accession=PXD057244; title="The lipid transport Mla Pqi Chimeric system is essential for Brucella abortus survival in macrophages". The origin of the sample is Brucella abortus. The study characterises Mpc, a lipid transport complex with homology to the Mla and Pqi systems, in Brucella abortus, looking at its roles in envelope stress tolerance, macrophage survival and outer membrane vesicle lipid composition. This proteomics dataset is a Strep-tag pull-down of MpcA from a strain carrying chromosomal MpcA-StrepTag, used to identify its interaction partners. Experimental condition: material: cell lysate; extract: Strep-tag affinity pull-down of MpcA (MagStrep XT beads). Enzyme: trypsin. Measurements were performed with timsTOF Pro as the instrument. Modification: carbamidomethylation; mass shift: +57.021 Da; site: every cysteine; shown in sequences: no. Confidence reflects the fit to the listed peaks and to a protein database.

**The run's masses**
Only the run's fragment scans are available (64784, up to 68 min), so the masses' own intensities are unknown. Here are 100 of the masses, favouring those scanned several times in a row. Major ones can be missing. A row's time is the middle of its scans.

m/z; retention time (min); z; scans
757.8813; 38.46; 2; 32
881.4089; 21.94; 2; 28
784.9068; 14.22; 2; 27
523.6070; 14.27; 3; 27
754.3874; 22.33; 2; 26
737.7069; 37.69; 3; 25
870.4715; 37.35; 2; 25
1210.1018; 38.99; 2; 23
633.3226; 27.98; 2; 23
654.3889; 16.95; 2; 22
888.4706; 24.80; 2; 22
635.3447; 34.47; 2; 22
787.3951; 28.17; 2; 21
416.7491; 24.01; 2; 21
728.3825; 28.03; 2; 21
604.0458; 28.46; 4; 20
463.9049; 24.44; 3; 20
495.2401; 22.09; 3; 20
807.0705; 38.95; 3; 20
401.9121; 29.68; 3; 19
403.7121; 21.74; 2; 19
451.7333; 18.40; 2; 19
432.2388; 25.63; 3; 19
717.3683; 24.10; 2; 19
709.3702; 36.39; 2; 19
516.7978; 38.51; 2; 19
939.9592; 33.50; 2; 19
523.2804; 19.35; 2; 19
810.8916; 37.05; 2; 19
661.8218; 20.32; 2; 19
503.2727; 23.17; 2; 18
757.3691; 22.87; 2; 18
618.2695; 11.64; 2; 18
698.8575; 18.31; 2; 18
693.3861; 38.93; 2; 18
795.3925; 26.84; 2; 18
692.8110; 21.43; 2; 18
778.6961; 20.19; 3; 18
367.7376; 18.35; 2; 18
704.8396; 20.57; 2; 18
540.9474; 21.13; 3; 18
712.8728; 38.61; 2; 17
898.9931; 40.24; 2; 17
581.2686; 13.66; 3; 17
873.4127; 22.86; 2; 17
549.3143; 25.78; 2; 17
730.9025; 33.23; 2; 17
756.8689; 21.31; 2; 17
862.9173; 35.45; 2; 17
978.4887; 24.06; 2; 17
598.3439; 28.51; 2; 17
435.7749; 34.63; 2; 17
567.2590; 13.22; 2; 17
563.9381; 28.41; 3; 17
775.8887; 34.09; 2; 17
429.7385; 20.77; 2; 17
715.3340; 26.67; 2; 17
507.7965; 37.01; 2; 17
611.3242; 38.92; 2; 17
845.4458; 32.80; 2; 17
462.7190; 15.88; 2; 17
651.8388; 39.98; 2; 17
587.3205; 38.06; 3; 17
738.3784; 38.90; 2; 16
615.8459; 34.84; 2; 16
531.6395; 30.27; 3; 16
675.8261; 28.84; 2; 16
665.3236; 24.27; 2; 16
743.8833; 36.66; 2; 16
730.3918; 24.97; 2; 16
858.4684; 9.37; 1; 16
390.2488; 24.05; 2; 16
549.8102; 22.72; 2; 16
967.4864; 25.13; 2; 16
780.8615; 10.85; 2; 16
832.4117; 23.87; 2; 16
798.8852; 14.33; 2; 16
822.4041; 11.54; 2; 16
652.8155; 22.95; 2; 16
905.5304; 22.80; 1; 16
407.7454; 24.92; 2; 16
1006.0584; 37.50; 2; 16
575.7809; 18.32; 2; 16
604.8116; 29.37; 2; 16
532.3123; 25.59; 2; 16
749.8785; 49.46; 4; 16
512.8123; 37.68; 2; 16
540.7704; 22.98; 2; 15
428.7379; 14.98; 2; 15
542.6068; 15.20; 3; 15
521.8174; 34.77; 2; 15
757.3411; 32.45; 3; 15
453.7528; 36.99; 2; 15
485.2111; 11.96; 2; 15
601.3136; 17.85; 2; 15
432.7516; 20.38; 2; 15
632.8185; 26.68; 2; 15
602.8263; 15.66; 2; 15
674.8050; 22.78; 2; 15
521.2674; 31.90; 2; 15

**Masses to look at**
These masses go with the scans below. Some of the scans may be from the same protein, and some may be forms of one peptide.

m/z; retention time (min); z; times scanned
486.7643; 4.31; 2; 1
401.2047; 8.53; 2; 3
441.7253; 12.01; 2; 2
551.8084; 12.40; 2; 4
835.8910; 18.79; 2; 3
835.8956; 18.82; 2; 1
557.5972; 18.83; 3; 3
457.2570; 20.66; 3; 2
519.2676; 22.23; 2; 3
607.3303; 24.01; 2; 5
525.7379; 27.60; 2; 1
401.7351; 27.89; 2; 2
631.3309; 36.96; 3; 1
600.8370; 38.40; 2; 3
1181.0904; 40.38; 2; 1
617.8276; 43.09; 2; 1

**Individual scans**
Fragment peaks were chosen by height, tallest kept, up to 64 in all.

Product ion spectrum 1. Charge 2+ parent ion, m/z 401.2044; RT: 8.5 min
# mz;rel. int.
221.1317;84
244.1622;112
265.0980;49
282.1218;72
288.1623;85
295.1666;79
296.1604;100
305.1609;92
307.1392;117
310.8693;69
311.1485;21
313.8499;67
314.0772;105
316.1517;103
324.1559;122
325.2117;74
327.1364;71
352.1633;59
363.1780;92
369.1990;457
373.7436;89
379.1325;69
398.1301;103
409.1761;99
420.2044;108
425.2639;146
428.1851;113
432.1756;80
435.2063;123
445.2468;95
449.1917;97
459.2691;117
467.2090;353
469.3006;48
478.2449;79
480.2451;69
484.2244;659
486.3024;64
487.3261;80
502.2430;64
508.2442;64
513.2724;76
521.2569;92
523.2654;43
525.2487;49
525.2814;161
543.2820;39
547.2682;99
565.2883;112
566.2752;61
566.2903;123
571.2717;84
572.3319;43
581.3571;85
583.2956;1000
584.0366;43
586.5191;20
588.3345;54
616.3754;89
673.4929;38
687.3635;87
Matched peaks: 369.1990 is y3 +GHR | 484.2244 is y4 +D | 583.2956 is y5 +V | 467.2090 is y4-NH3 | 565.2883 is y5-H2O | 566.2752 is y5-NH3
Best match: AFVDGHR
P(correct): 90%
Source protein: D-isomer specific 2-hydroxyacid dehydrogenases family protein (BruAb1_2150, Q57A89)

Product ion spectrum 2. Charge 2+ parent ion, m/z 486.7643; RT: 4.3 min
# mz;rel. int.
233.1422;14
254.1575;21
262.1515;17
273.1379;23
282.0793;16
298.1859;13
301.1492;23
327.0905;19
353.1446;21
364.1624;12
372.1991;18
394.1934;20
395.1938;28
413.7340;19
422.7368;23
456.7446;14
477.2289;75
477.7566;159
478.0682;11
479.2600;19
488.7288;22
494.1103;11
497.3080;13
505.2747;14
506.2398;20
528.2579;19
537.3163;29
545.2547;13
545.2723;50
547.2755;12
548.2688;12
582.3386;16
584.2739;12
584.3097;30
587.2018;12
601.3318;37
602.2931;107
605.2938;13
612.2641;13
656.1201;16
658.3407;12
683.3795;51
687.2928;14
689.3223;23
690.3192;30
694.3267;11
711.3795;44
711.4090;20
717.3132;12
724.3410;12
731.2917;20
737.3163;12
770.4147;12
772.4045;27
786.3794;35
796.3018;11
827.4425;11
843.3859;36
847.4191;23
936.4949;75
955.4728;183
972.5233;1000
Matched peaks: 262.1515 is y2 +SR | 601.3318 is y5 +PLE | 422.7368 is y7++ +SR | 372.1991 is b3 +QSR | 582.3386 is b5 +PL | 711.3795 is b6 +E | 584.3097 is y5-NH3 | 827.4425 is y7-NH3 | 413.7340 is y7-H2O++ | 477.7566 is p-H2O++ | 972.5233 is p
Best match: QSRPLESR
P(correct): 90%
Source protein: Pyridoxine/pyridoxamine 5'-phosphate oxidase (pdxH, Q57EU9)

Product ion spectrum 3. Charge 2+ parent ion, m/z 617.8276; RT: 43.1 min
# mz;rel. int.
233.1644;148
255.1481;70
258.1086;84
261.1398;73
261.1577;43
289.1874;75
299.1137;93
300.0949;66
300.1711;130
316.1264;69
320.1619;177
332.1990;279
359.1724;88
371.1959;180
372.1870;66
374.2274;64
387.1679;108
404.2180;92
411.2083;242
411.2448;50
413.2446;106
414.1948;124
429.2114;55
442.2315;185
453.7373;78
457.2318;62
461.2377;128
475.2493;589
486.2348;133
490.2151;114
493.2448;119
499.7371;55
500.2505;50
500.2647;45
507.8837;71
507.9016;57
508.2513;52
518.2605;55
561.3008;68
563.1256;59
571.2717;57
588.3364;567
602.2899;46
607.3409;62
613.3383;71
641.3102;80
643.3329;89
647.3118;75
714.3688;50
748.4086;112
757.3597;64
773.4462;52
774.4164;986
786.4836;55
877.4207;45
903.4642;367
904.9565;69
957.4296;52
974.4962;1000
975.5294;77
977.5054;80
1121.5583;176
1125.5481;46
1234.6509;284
Matched peaks: 289.1874 is y3 +AAK | 404.2180 is y4 +D | 475.2493 is y5 +A | 588.3364 is y6 +L | 774.4164 is y7 +W | 903.4642 is y8 +E | 974.4962 is y9 +A | 1121.5583 is y10 +F | 261.1577 is b2 +LF | 332.1990 is b3 +A | 461.2377 is b4 +E | 647.3118 is b5 +W | 457.2318 is y5-H2O | 233.1644 is a2 | 1234.6509 is p | 258.1086 is ADA internal | 300.1711 is WL internal | 371.1959 is LADA internal | 387.1679 is AEW internal | 429.2114 is EWL internal | 486.2348 is WLAD internal | 500.2505 is AEWL internal
Best match: LFAEWLADAAK
P(correct): 99%
Source protein: Pyridoxine/pyridoxamine 5'-phosphate oxidase (pdxH, Q57EU9)

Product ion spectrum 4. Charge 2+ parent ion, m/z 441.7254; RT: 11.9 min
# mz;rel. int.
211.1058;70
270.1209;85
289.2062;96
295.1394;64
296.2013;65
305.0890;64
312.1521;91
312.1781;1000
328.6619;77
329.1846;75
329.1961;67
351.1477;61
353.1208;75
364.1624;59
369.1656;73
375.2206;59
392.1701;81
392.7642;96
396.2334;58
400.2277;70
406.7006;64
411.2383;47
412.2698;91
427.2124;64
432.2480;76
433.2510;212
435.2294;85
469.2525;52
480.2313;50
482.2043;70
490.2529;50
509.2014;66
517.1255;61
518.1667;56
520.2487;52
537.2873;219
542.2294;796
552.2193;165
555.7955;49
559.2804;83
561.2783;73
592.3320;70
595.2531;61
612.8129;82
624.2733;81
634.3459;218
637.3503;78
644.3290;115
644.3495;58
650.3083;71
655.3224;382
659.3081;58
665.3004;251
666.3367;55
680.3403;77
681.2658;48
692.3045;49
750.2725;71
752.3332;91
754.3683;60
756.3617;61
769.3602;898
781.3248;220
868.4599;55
Matched peaks: 312.1781 is y2 +HR | 427.2124 is y3 +D | 542.2294 is y4 +D | 655.3224 is y5 +I | 769.3602 is y6 +N | 752.3332 is y6-NH3 | 211.1058 is b2-NH3
Best match: LNIDDHR
P(correct): 99%
Source protein: D-isomer specific 2-hydroxyacid dehydrogenases family protein (BruAb1_2150, Q57A89)

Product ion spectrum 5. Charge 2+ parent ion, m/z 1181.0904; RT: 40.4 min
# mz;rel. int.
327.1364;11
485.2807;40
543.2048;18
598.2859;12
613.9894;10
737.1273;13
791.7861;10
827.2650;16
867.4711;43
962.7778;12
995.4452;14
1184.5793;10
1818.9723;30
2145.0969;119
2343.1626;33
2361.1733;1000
Matched peaks: 485.2807 is y4 | 867.4711 is y8 | 1818.9723 is y18 | 2145.0969 is y21 +PND | 543.2048 is b5 | 995.4452 is b10 | 2361.1733 is p
Best match: SEPNDPNAVALATVDPDGLPNVR
P(correct): 60%
Source protein: Pyridoxine/pyridoxamine 5'-phosphate oxidase (pdxH, Q57EU9), if the peptide is right

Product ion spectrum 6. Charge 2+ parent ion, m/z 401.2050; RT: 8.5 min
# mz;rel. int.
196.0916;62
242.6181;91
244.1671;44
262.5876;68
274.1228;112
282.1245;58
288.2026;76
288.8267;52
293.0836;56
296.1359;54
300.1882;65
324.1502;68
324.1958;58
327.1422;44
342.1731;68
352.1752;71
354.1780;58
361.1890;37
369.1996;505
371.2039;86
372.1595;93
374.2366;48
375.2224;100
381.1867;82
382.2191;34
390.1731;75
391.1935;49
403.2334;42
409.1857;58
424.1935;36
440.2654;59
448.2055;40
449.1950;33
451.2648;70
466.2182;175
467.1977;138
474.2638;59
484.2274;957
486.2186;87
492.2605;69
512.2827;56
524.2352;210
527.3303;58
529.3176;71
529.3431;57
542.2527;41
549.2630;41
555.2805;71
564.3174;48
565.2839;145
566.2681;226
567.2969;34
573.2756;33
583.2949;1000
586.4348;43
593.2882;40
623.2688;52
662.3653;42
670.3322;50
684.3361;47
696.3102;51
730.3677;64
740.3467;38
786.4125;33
Same precursor as scan 1 and at about the same time. Recurring here: that scan's y3, y4 and y5.
Matched peaks: 369.1996 is y3 +GHR | 484.2274 is y4 +D | 242.6181 is y4++ | 583.2949 is y5 +V | 730.3677 is y6 +F | 352.1752 is y3-NH3 | 466.2182 is y4-H2O | 467.1977 is y4-NH3 | 565.2839 is y5-H2O | 566.2681 is y5-NH3 | 409.1857 is VDGH internal
Best match: AFVDGHR
P(correct): 99%
Source protein: D-isomer specific 2-hydroxyacid dehydrogenases family protein (BruAb1_2150, Q57A89)

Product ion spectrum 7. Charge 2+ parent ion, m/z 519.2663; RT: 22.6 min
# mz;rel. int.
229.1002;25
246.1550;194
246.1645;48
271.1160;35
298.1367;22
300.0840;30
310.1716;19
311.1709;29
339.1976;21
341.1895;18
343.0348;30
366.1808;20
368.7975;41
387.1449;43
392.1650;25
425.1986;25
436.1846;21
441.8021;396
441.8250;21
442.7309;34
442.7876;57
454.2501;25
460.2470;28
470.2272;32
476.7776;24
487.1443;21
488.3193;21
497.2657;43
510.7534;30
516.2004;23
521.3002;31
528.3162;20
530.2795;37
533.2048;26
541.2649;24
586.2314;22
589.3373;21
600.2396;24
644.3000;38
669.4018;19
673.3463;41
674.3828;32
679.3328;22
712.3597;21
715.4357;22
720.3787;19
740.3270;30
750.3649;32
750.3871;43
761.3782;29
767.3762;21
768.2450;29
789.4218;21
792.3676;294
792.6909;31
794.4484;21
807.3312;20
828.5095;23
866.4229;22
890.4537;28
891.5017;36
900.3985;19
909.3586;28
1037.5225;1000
Matched peaks: 246.1550 is y2 +AR | 311.1709 is y5++ +LFD | 750.3871 is y6 +E | 530.2795 is b4 | 792.3676 is b6 +FD | 510.7534 is p-NH3++ | 1037.5225 is p
Best match: MRELFDAR
P(correct): 45%
Source protein: D-isomer specific 2-hydroxyacid dehydrogenases family protein (BruAb1_2150, Q57A89), if the peptide is right

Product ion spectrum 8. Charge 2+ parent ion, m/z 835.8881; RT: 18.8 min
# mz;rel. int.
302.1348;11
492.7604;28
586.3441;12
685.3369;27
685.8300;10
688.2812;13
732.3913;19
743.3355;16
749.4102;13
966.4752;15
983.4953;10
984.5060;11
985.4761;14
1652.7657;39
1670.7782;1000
Matched peaks: 586.3441 is y5 | 749.4102 is y6 +Y | 983.4953 is y8 +AY | 685.3369 is y12++ | 302.1348 is b3 +VSD | 688.2812 is b7 | 732.3913 is y6-NH3 | 966.4752 is y8-NH3 | 1670.7782 is p | 984.5060 is y8 isotope
Best match: VSDAEADAYYASRPR
P(correct): 90%
Source protein: Pyridoxine/pyridoxamine 5'-phosphate oxidase (pdxH, Q57EU9)

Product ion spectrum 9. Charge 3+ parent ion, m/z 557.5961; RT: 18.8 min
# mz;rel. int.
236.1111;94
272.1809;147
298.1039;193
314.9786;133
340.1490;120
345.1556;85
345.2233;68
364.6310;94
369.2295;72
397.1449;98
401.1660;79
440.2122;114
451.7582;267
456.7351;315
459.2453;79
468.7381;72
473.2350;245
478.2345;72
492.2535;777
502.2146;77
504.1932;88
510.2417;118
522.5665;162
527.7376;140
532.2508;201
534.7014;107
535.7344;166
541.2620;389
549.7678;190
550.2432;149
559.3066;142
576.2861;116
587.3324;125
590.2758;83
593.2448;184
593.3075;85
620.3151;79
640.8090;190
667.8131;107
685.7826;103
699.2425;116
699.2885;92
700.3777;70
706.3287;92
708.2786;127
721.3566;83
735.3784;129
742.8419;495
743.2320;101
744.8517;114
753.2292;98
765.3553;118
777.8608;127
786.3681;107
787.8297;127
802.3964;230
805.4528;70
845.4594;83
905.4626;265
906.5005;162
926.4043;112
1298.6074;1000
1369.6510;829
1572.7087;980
Matched peaks: 456.7351 is y7++ | 492.2535 is y8++ +A | 549.7678 is y9++ +D | 1298.6074 is y11 +EA | 1369.6510 is y12 +A | 742.8419 is y13++ +D | 786.3681 is y14++ +S | 502.2146 is b5 | 541.2620 is y9-NH3++ | 576.2861 is y10-H2O++ | 640.8090 is y11-H2O++
Best match: VSDAEADAYYASRPR
P(correct): 99%
Source protein: Pyridoxine/pyridoxamine 5'-phosphate oxidase (pdxH, Q57EU9)

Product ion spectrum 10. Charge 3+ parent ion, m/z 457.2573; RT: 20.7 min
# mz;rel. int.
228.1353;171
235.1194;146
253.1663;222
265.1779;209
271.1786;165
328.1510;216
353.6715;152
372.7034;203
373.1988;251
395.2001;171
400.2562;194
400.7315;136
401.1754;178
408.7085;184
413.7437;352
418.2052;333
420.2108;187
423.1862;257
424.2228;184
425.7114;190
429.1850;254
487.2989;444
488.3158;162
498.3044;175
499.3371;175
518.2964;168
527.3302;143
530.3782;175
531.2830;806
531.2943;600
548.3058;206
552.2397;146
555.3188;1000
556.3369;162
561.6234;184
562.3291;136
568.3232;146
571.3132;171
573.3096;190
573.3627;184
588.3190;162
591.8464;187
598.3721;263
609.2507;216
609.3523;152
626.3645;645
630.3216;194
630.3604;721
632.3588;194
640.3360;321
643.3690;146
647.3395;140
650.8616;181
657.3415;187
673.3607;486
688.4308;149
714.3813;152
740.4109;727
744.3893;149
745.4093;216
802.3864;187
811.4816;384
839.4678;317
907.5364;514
Matched peaks: 418.2052 is y3 +NER | 531.2830 is y4 +I | 630.3604 is y5 +V | 744.3893 is y6 +N | 372.7034 is y6++ | 498.3044 is b4 | 555.3188 is b5 +G | 626.3645 is b6 +A | 740.4109 is b7 +N | 839.4678 is b8 +V | 401.1754 is y3-NH3 | 253.1663 is b2-NH3 | 527.3302 is a5 | 811.4816 is a8
Best match: RLVEGANVINER
P(correct): 99%
Source protein: D-isomer specific 2-hydroxyacid dehydrogenases family protein (BruAb1_2150, Q57A89)

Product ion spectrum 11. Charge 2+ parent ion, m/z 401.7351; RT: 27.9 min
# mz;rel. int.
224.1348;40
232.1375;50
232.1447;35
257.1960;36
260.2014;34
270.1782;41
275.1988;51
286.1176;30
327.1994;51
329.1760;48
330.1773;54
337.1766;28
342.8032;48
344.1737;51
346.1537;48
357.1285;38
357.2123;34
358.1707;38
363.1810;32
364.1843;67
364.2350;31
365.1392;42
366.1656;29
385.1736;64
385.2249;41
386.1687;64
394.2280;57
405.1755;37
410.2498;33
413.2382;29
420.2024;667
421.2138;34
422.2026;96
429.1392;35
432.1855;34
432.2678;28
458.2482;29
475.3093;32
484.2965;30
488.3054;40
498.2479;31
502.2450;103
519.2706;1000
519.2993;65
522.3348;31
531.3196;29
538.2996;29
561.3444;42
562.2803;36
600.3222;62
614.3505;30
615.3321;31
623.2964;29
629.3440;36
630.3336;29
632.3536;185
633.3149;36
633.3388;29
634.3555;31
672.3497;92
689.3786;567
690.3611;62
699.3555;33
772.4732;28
Matched peaks: 232.1375 is y2 +GR | 363.1810 is y3 +M | 420.2024 is y4 +G | 519.2706 is y5 +V | 632.3536 is y6 +I | 689.3786 is y7 +G | 346.1537 is y3-NH3 | 502.2450 is y5-NH3 | 615.3321 is y6-NH3 | 672.3497 is y7-NH3
Best match: LGIVGMGR
P(correct): 99%
Source protein: D-isomer specific 2-hydroxyacid dehydrogenases family protein (BruAb1_2150, Q57A89)

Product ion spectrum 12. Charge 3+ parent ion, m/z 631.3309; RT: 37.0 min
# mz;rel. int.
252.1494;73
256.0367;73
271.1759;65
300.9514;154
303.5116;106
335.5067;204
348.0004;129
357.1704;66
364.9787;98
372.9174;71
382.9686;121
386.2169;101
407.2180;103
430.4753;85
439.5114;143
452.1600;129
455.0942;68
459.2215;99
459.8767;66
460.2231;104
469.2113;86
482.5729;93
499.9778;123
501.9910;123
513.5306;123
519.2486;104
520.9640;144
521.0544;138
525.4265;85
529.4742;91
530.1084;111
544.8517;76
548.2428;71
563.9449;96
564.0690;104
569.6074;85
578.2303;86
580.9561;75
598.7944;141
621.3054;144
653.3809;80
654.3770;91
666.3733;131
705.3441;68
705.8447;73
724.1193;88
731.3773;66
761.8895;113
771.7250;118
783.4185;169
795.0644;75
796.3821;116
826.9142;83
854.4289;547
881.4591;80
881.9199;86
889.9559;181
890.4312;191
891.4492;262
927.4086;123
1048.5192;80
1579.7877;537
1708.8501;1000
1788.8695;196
Matched peaks: 386.2169 is y3 +NPR | 653.3809 is y6 +PAV | 1048.5192 is y9 +EHE | 705.3441 is y12++ +DVF | 761.8895 is y13++ +L | 1579.7877 is y14 +G | 854.4289 is y16++ +GA | 889.9559 is y17++ +A | 705.8447 is y12++ isotope
Best match: LAGAGLDVFEHEPAVNPR
P(correct): 90%
Source protein: D-isomer specific 2-hydroxyacid dehydrogenases family protein (BruAb1_2150, Q57A89)

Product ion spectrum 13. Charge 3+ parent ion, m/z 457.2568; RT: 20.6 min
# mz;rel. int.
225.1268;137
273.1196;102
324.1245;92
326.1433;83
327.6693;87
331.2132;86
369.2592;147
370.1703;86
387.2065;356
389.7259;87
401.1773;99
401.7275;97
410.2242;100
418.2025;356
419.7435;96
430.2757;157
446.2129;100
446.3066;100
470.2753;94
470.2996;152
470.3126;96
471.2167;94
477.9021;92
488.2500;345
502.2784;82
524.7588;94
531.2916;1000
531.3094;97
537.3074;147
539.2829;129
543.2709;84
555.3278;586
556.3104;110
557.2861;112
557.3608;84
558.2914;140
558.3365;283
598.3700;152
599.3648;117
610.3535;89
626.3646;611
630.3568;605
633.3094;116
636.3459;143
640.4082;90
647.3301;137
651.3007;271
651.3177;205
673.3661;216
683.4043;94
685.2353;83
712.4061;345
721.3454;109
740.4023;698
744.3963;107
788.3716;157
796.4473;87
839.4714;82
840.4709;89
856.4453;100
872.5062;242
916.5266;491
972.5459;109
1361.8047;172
The same precursor as scan 10 and at about the same time. Shared peaks include that scan's b5, b6, b7, b8, y3, y4, y5 and y6.
Matched peaks: 418.2025 is y3 +NER | 531.2916 is y4 +I | 630.3568 is y5 +V | 744.3963 is y6 +N | 369.2592 is b3 +RLV | 555.3278 is b5 +EG | 626.3646 is b6 +A | 740.4023 is b7 +N | 839.4714 is b8 +V | 401.1773 is y3-NH3 | 537.3074 is b5-H2O | 598.3700 is a6 | 712.4061 is a7
Best match: RLVEGANVINER
P(correct): 99%
Source protein: D-isomer specific 2-hydroxyacid dehydrogenases family protein (BruAb1_2150, Q57A89)

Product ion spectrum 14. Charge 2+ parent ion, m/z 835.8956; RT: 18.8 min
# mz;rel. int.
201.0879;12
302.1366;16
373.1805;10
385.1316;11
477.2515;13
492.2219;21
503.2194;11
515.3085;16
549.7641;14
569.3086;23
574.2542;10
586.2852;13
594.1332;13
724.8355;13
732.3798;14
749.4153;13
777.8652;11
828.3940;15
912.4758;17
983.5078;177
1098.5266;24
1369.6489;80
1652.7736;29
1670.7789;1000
The same precursor as scan 8 and at about the same time. The peaks in common include that scan's b3, y6 and y8.
Matched peaks: 515.3085 is y4 | 749.4153 is y6 +YA | 912.4758 is y7 +Y | 983.5078 is y8 +A | 1098.5266 is y9 +D | 549.7641 is y9++ | 1369.6489 is y12 +AEA | 302.1366 is b3 +VSD | 569.3086 is y5-NH3 | 732.3798 is y6-NH3 | 1670.7789 is p
Best match: VSDAEADAYYASRPR
P(correct): 90%
Source protein: Pyridoxine/pyridoxamine 5'-phosphate oxidase (pdxH, Q57EU9)

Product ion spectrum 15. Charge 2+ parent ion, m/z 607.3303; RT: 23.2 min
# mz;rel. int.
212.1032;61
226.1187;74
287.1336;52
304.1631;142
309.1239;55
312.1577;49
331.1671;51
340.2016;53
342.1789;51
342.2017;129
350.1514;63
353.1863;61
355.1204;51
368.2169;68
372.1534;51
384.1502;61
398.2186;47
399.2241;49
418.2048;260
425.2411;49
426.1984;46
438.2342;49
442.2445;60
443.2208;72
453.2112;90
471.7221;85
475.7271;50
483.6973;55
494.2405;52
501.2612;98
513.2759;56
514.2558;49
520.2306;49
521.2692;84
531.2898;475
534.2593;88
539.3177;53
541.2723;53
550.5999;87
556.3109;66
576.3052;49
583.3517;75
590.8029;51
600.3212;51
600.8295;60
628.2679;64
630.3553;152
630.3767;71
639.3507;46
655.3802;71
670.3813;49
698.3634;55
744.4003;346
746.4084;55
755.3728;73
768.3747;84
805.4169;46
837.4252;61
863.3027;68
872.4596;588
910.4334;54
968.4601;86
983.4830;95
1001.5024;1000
Compared with scan 13, this peptide measures about 156.10 Da lighter. Shared peaks include that scan's y3, y4, y5 and y6. Shifted by that mass: scan 13's b5 to 399.2241 (b4 here).
Matched peaks: 304.1631 is y2 +ER | 418.2048 is y3 +N | 531.2898 is y4 +I | 630.3553 is y5 +V | 744.4003 is y6 +N | 872.4596 is y8 +GA | 1001.5024 is y9 +E | 342.2017 is b3 +LVE | 399.2241 is b4 +G | 287.1336 is y2-NH3 | 513.2759 is y4-H2O | 983.4830 is y9-H2O | 342.1789 is GANV internal | 372.1534 is EGAN internal
Best match: LVEGANVINER
P(correct): 99%
Source protein: D-isomer specific 2-hydroxyacid dehydrogenases family protein (BruAb1_2150, Q57A89)

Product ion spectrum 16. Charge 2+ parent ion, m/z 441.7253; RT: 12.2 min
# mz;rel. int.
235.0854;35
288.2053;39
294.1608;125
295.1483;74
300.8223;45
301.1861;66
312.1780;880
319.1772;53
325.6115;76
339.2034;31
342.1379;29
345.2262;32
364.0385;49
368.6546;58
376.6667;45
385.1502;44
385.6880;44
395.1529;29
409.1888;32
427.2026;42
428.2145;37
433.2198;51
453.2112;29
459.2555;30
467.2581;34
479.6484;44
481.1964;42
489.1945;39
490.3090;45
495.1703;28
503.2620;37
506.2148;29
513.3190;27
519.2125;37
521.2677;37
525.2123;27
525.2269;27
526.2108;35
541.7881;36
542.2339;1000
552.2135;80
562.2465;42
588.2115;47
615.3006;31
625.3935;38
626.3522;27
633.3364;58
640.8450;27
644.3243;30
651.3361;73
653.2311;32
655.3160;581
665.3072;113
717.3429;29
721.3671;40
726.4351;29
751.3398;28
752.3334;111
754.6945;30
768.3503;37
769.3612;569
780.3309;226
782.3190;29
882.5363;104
Same precursor as scan 4 and at about the same time. Recurring here: scan 4's y2, y3, y4, y5 and y6.
Matched peaks: 312.1780 is y2 +HR | 427.2026 is y3 +D | 542.2339 is y4 +D | 655.3160 is y5 +I | 769.3612 is y6 +N | 295.1483 is y2-NH3 | 409.1888 is y3-H2O | 525.2123 is y4-NH3 | 751.3398 is y6-H2O | 752.3334 is y6-NH3 | 376.6667 is y6-NH3++ | 433.2198 is p-NH3++
Best match: LNIDDHR
P(correct): 99%
Source protein: D-isomer specific 2-hydroxyacid dehydrogenases family protein (BruAb1_2150, Q57A89)

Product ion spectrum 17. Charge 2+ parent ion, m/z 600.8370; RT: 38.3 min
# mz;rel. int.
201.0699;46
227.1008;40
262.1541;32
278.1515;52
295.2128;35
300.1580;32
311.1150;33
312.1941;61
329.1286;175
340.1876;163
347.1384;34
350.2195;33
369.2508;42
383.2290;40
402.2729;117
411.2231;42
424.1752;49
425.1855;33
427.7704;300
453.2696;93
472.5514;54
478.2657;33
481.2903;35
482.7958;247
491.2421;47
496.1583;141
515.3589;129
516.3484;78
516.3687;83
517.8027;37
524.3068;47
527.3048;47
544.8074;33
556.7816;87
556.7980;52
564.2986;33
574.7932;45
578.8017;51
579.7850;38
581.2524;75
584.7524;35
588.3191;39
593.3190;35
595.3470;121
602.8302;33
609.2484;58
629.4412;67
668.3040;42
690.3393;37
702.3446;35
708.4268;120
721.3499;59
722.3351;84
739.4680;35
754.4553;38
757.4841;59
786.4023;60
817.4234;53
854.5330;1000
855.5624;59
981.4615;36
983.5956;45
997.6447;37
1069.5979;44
Matched peaks: 402.2729 is y4 | 515.3589 is y5 +I | 757.4841 is y7 +EI | 854.5330 is y8 +P | 427.7704 is y8++ | 347.1384 is b3 +MSQ | 739.4680 is y7-H2O | 482.7958 is y9-H2O++ | 201.0699 is b2-H2O | 329.1286 is b3-H2O | 668.3040 is b6-H2O | 227.1008 is PE internal | 340.1876 is PEI internal | 369.2508 is IIAA internal | 453.2696 is PEII internal | 524.3068 is PEIIA internal | 595.3470 is PEIIAA internal
Best match: MSQPEIIAALK
P(correct): 90%
Source protein: D-isomer specific 2-hydroxyacid dehydrogenases family protein (BruAb1_2150, Q57A89)

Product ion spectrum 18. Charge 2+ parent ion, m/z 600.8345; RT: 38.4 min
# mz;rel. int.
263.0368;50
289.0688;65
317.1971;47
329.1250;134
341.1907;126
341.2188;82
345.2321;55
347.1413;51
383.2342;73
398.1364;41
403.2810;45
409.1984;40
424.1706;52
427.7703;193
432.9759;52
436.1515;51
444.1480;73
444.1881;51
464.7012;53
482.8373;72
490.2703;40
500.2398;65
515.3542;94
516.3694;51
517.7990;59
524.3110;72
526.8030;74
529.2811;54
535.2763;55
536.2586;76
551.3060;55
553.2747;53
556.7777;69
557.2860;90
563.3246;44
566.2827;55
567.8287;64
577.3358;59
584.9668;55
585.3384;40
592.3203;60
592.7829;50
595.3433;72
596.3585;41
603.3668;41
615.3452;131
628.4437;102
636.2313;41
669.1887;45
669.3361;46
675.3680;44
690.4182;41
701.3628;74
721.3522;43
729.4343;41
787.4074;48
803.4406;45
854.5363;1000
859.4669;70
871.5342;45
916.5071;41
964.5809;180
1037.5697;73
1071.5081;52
The same precursor as scan 17 and at about the same time. Recurring here: that scan's b3, y5, y8 and y8++.
Matched peaks: 515.3542 is y5 | 628.4437 is y6 +I | 854.5363 is y8 +PE | 427.7703 is y8++ | 347.1413 is b3 +MSQ | 444.1881 is b4 +P | 964.5809 is y9-H2O | 526.8030 is y10-NH3++ | 329.1250 is b3-H2O | 592.3203 is p-NH3++ | 524.3110 is PEIIA internal | 595.3433 is PEIIAA internal
Best match: MSQPEIIAALK
P(correct): 90%
Source protein: D-isomer specific 2-hydroxyacid dehydrogenases family protein (BruAb1_2150, Q57A89)

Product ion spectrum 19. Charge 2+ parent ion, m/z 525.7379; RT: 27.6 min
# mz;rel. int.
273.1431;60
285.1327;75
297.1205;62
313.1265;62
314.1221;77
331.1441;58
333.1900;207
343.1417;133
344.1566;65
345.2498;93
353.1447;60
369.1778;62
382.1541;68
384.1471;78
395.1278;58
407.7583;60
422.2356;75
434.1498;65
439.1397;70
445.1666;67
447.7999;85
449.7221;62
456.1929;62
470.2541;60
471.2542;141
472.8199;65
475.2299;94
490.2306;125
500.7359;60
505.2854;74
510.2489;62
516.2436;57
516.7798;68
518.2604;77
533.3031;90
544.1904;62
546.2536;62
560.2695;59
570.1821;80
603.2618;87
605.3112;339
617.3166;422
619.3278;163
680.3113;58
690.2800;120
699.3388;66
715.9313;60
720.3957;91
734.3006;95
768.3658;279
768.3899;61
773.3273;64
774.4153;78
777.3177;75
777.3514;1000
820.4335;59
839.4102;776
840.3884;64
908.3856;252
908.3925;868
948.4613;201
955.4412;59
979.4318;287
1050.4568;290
Matched peaks: 333.1900 is y2 +WK | 470.2541 is y3 +H | 617.3166 is y4 +F | 777.3514 is y5 +C | 908.3925 is y6 +M | 979.4318 is y7 +A | 434.1498 is b4 | 445.1666 is CFH internal
Best match: AAMCFHWK
P(correct): 99%
Source protein: Pyridoxine/pyridoxamine 5'-phosphate oxidase (pdxH, Q57EU9)

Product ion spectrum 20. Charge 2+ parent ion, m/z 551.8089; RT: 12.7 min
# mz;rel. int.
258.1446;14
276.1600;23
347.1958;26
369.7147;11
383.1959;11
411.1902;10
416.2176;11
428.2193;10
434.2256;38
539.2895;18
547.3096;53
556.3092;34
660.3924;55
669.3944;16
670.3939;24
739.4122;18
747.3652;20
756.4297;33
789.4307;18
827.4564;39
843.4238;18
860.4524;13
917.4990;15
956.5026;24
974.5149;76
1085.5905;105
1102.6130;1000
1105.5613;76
Matched peaks: 276.1600 is y2 +EK | 347.1958 is y3 +A | 434.2256 is y4 +S | 547.3096 is y5 +L | 660.3924 is y6 +I | 789.4307 is y7 +E | 917.4990 is y8 +Q | 974.5149 is y9 +G | 556.3092 is b5 | 669.3944 is b6 +L | 756.4297 is b7 +S | 827.4564 is b8 +A | 956.5026 is b9 +E | 258.1446 is y2-H2O | 416.2176 is y4-H2O | 539.2895 is b5-NH3 | 739.4122 is b7-NH3 | 369.7147 is b7-H2O++ | 1102.6130 is p
Best match: KGQEILSAEK
P(correct): 99%
Source protein: Pyridoxine/pyridoxamine 5'-phosphate oxidase (pdxH, Q57EU9)

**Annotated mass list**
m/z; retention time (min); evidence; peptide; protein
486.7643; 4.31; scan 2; QSRPLESR; pdxH
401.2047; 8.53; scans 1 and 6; AFVDGHR; D-isomer specific 2-hydroxyacid dehydrogenases family protein (Q57A89)
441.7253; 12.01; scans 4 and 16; LNIDDHR; D-isomer specific 2-hydroxyacid dehydrogenases family protein (Q57A89)
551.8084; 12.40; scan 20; KGQEILSAEK; pdxH
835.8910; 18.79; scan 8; VSDAEADAYYASRPR; pdxH
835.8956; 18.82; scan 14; VSDAEADAYYASRPR; pdxH
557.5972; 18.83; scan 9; VSDAEADAYYASRPR; pdxH
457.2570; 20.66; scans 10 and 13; RLVEGANVINER; D-isomer specific 2-hydroxyacid dehydrogenases family protein (Q57A89)
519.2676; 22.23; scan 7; MRELFDAR (only a guess); D-isomer specific 2-hydroxyacid dehydrogenases family protein (Q57A89), if the peptide is right
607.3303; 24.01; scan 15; LVEGANVINER; D-isomer specific 2-hydroxyacid dehydrogenases family protein (Q57A89)
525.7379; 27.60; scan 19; AAMCFHWK; pdxH
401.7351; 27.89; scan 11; LGIVGMGR; D-isomer specific 2-hydroxyacid dehydrogenases family protein (Q57A89)
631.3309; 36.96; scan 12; LAGAGLDVFEHEPAVNPR; D-isomer specific 2-hydroxyacid dehydrogenases family protein (Q57A89)
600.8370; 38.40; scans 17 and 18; MSQPEIIAALK; D-isomer specific 2-hydroxyacid dehydrogenases family protein (Q57A89)
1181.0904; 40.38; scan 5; SEPNDPNAVALATVDPDGLPNVR (uncertain); pdxH, if the peptide is right
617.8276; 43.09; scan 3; LFAEWLADAAK; pdxH

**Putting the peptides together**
- Scans 1, 4, 6, 10, 11, 12, 13, 15, 16, 17 and 18: 7 peptides of D-isomer specific 2-hydroxyacid dehydrogenases family protein (BruAb1_2150, Q57A89). These scans cover residues 31-48, 123-134, 156-163, 264-281 and 318-324 of its 334 residues. Scan 7 may belong here too.
- Scans 2, 3, 8, 9, 14, 19 and 20: 5 peptides of Pyridoxine/pyridoxamine 5'-phosphate oxidase (pdxH, Q57EU9). These scans cover residues 22-32, 77-94, 109-123 and 134-141 of its 208 residues. Scan 5 may belong here too.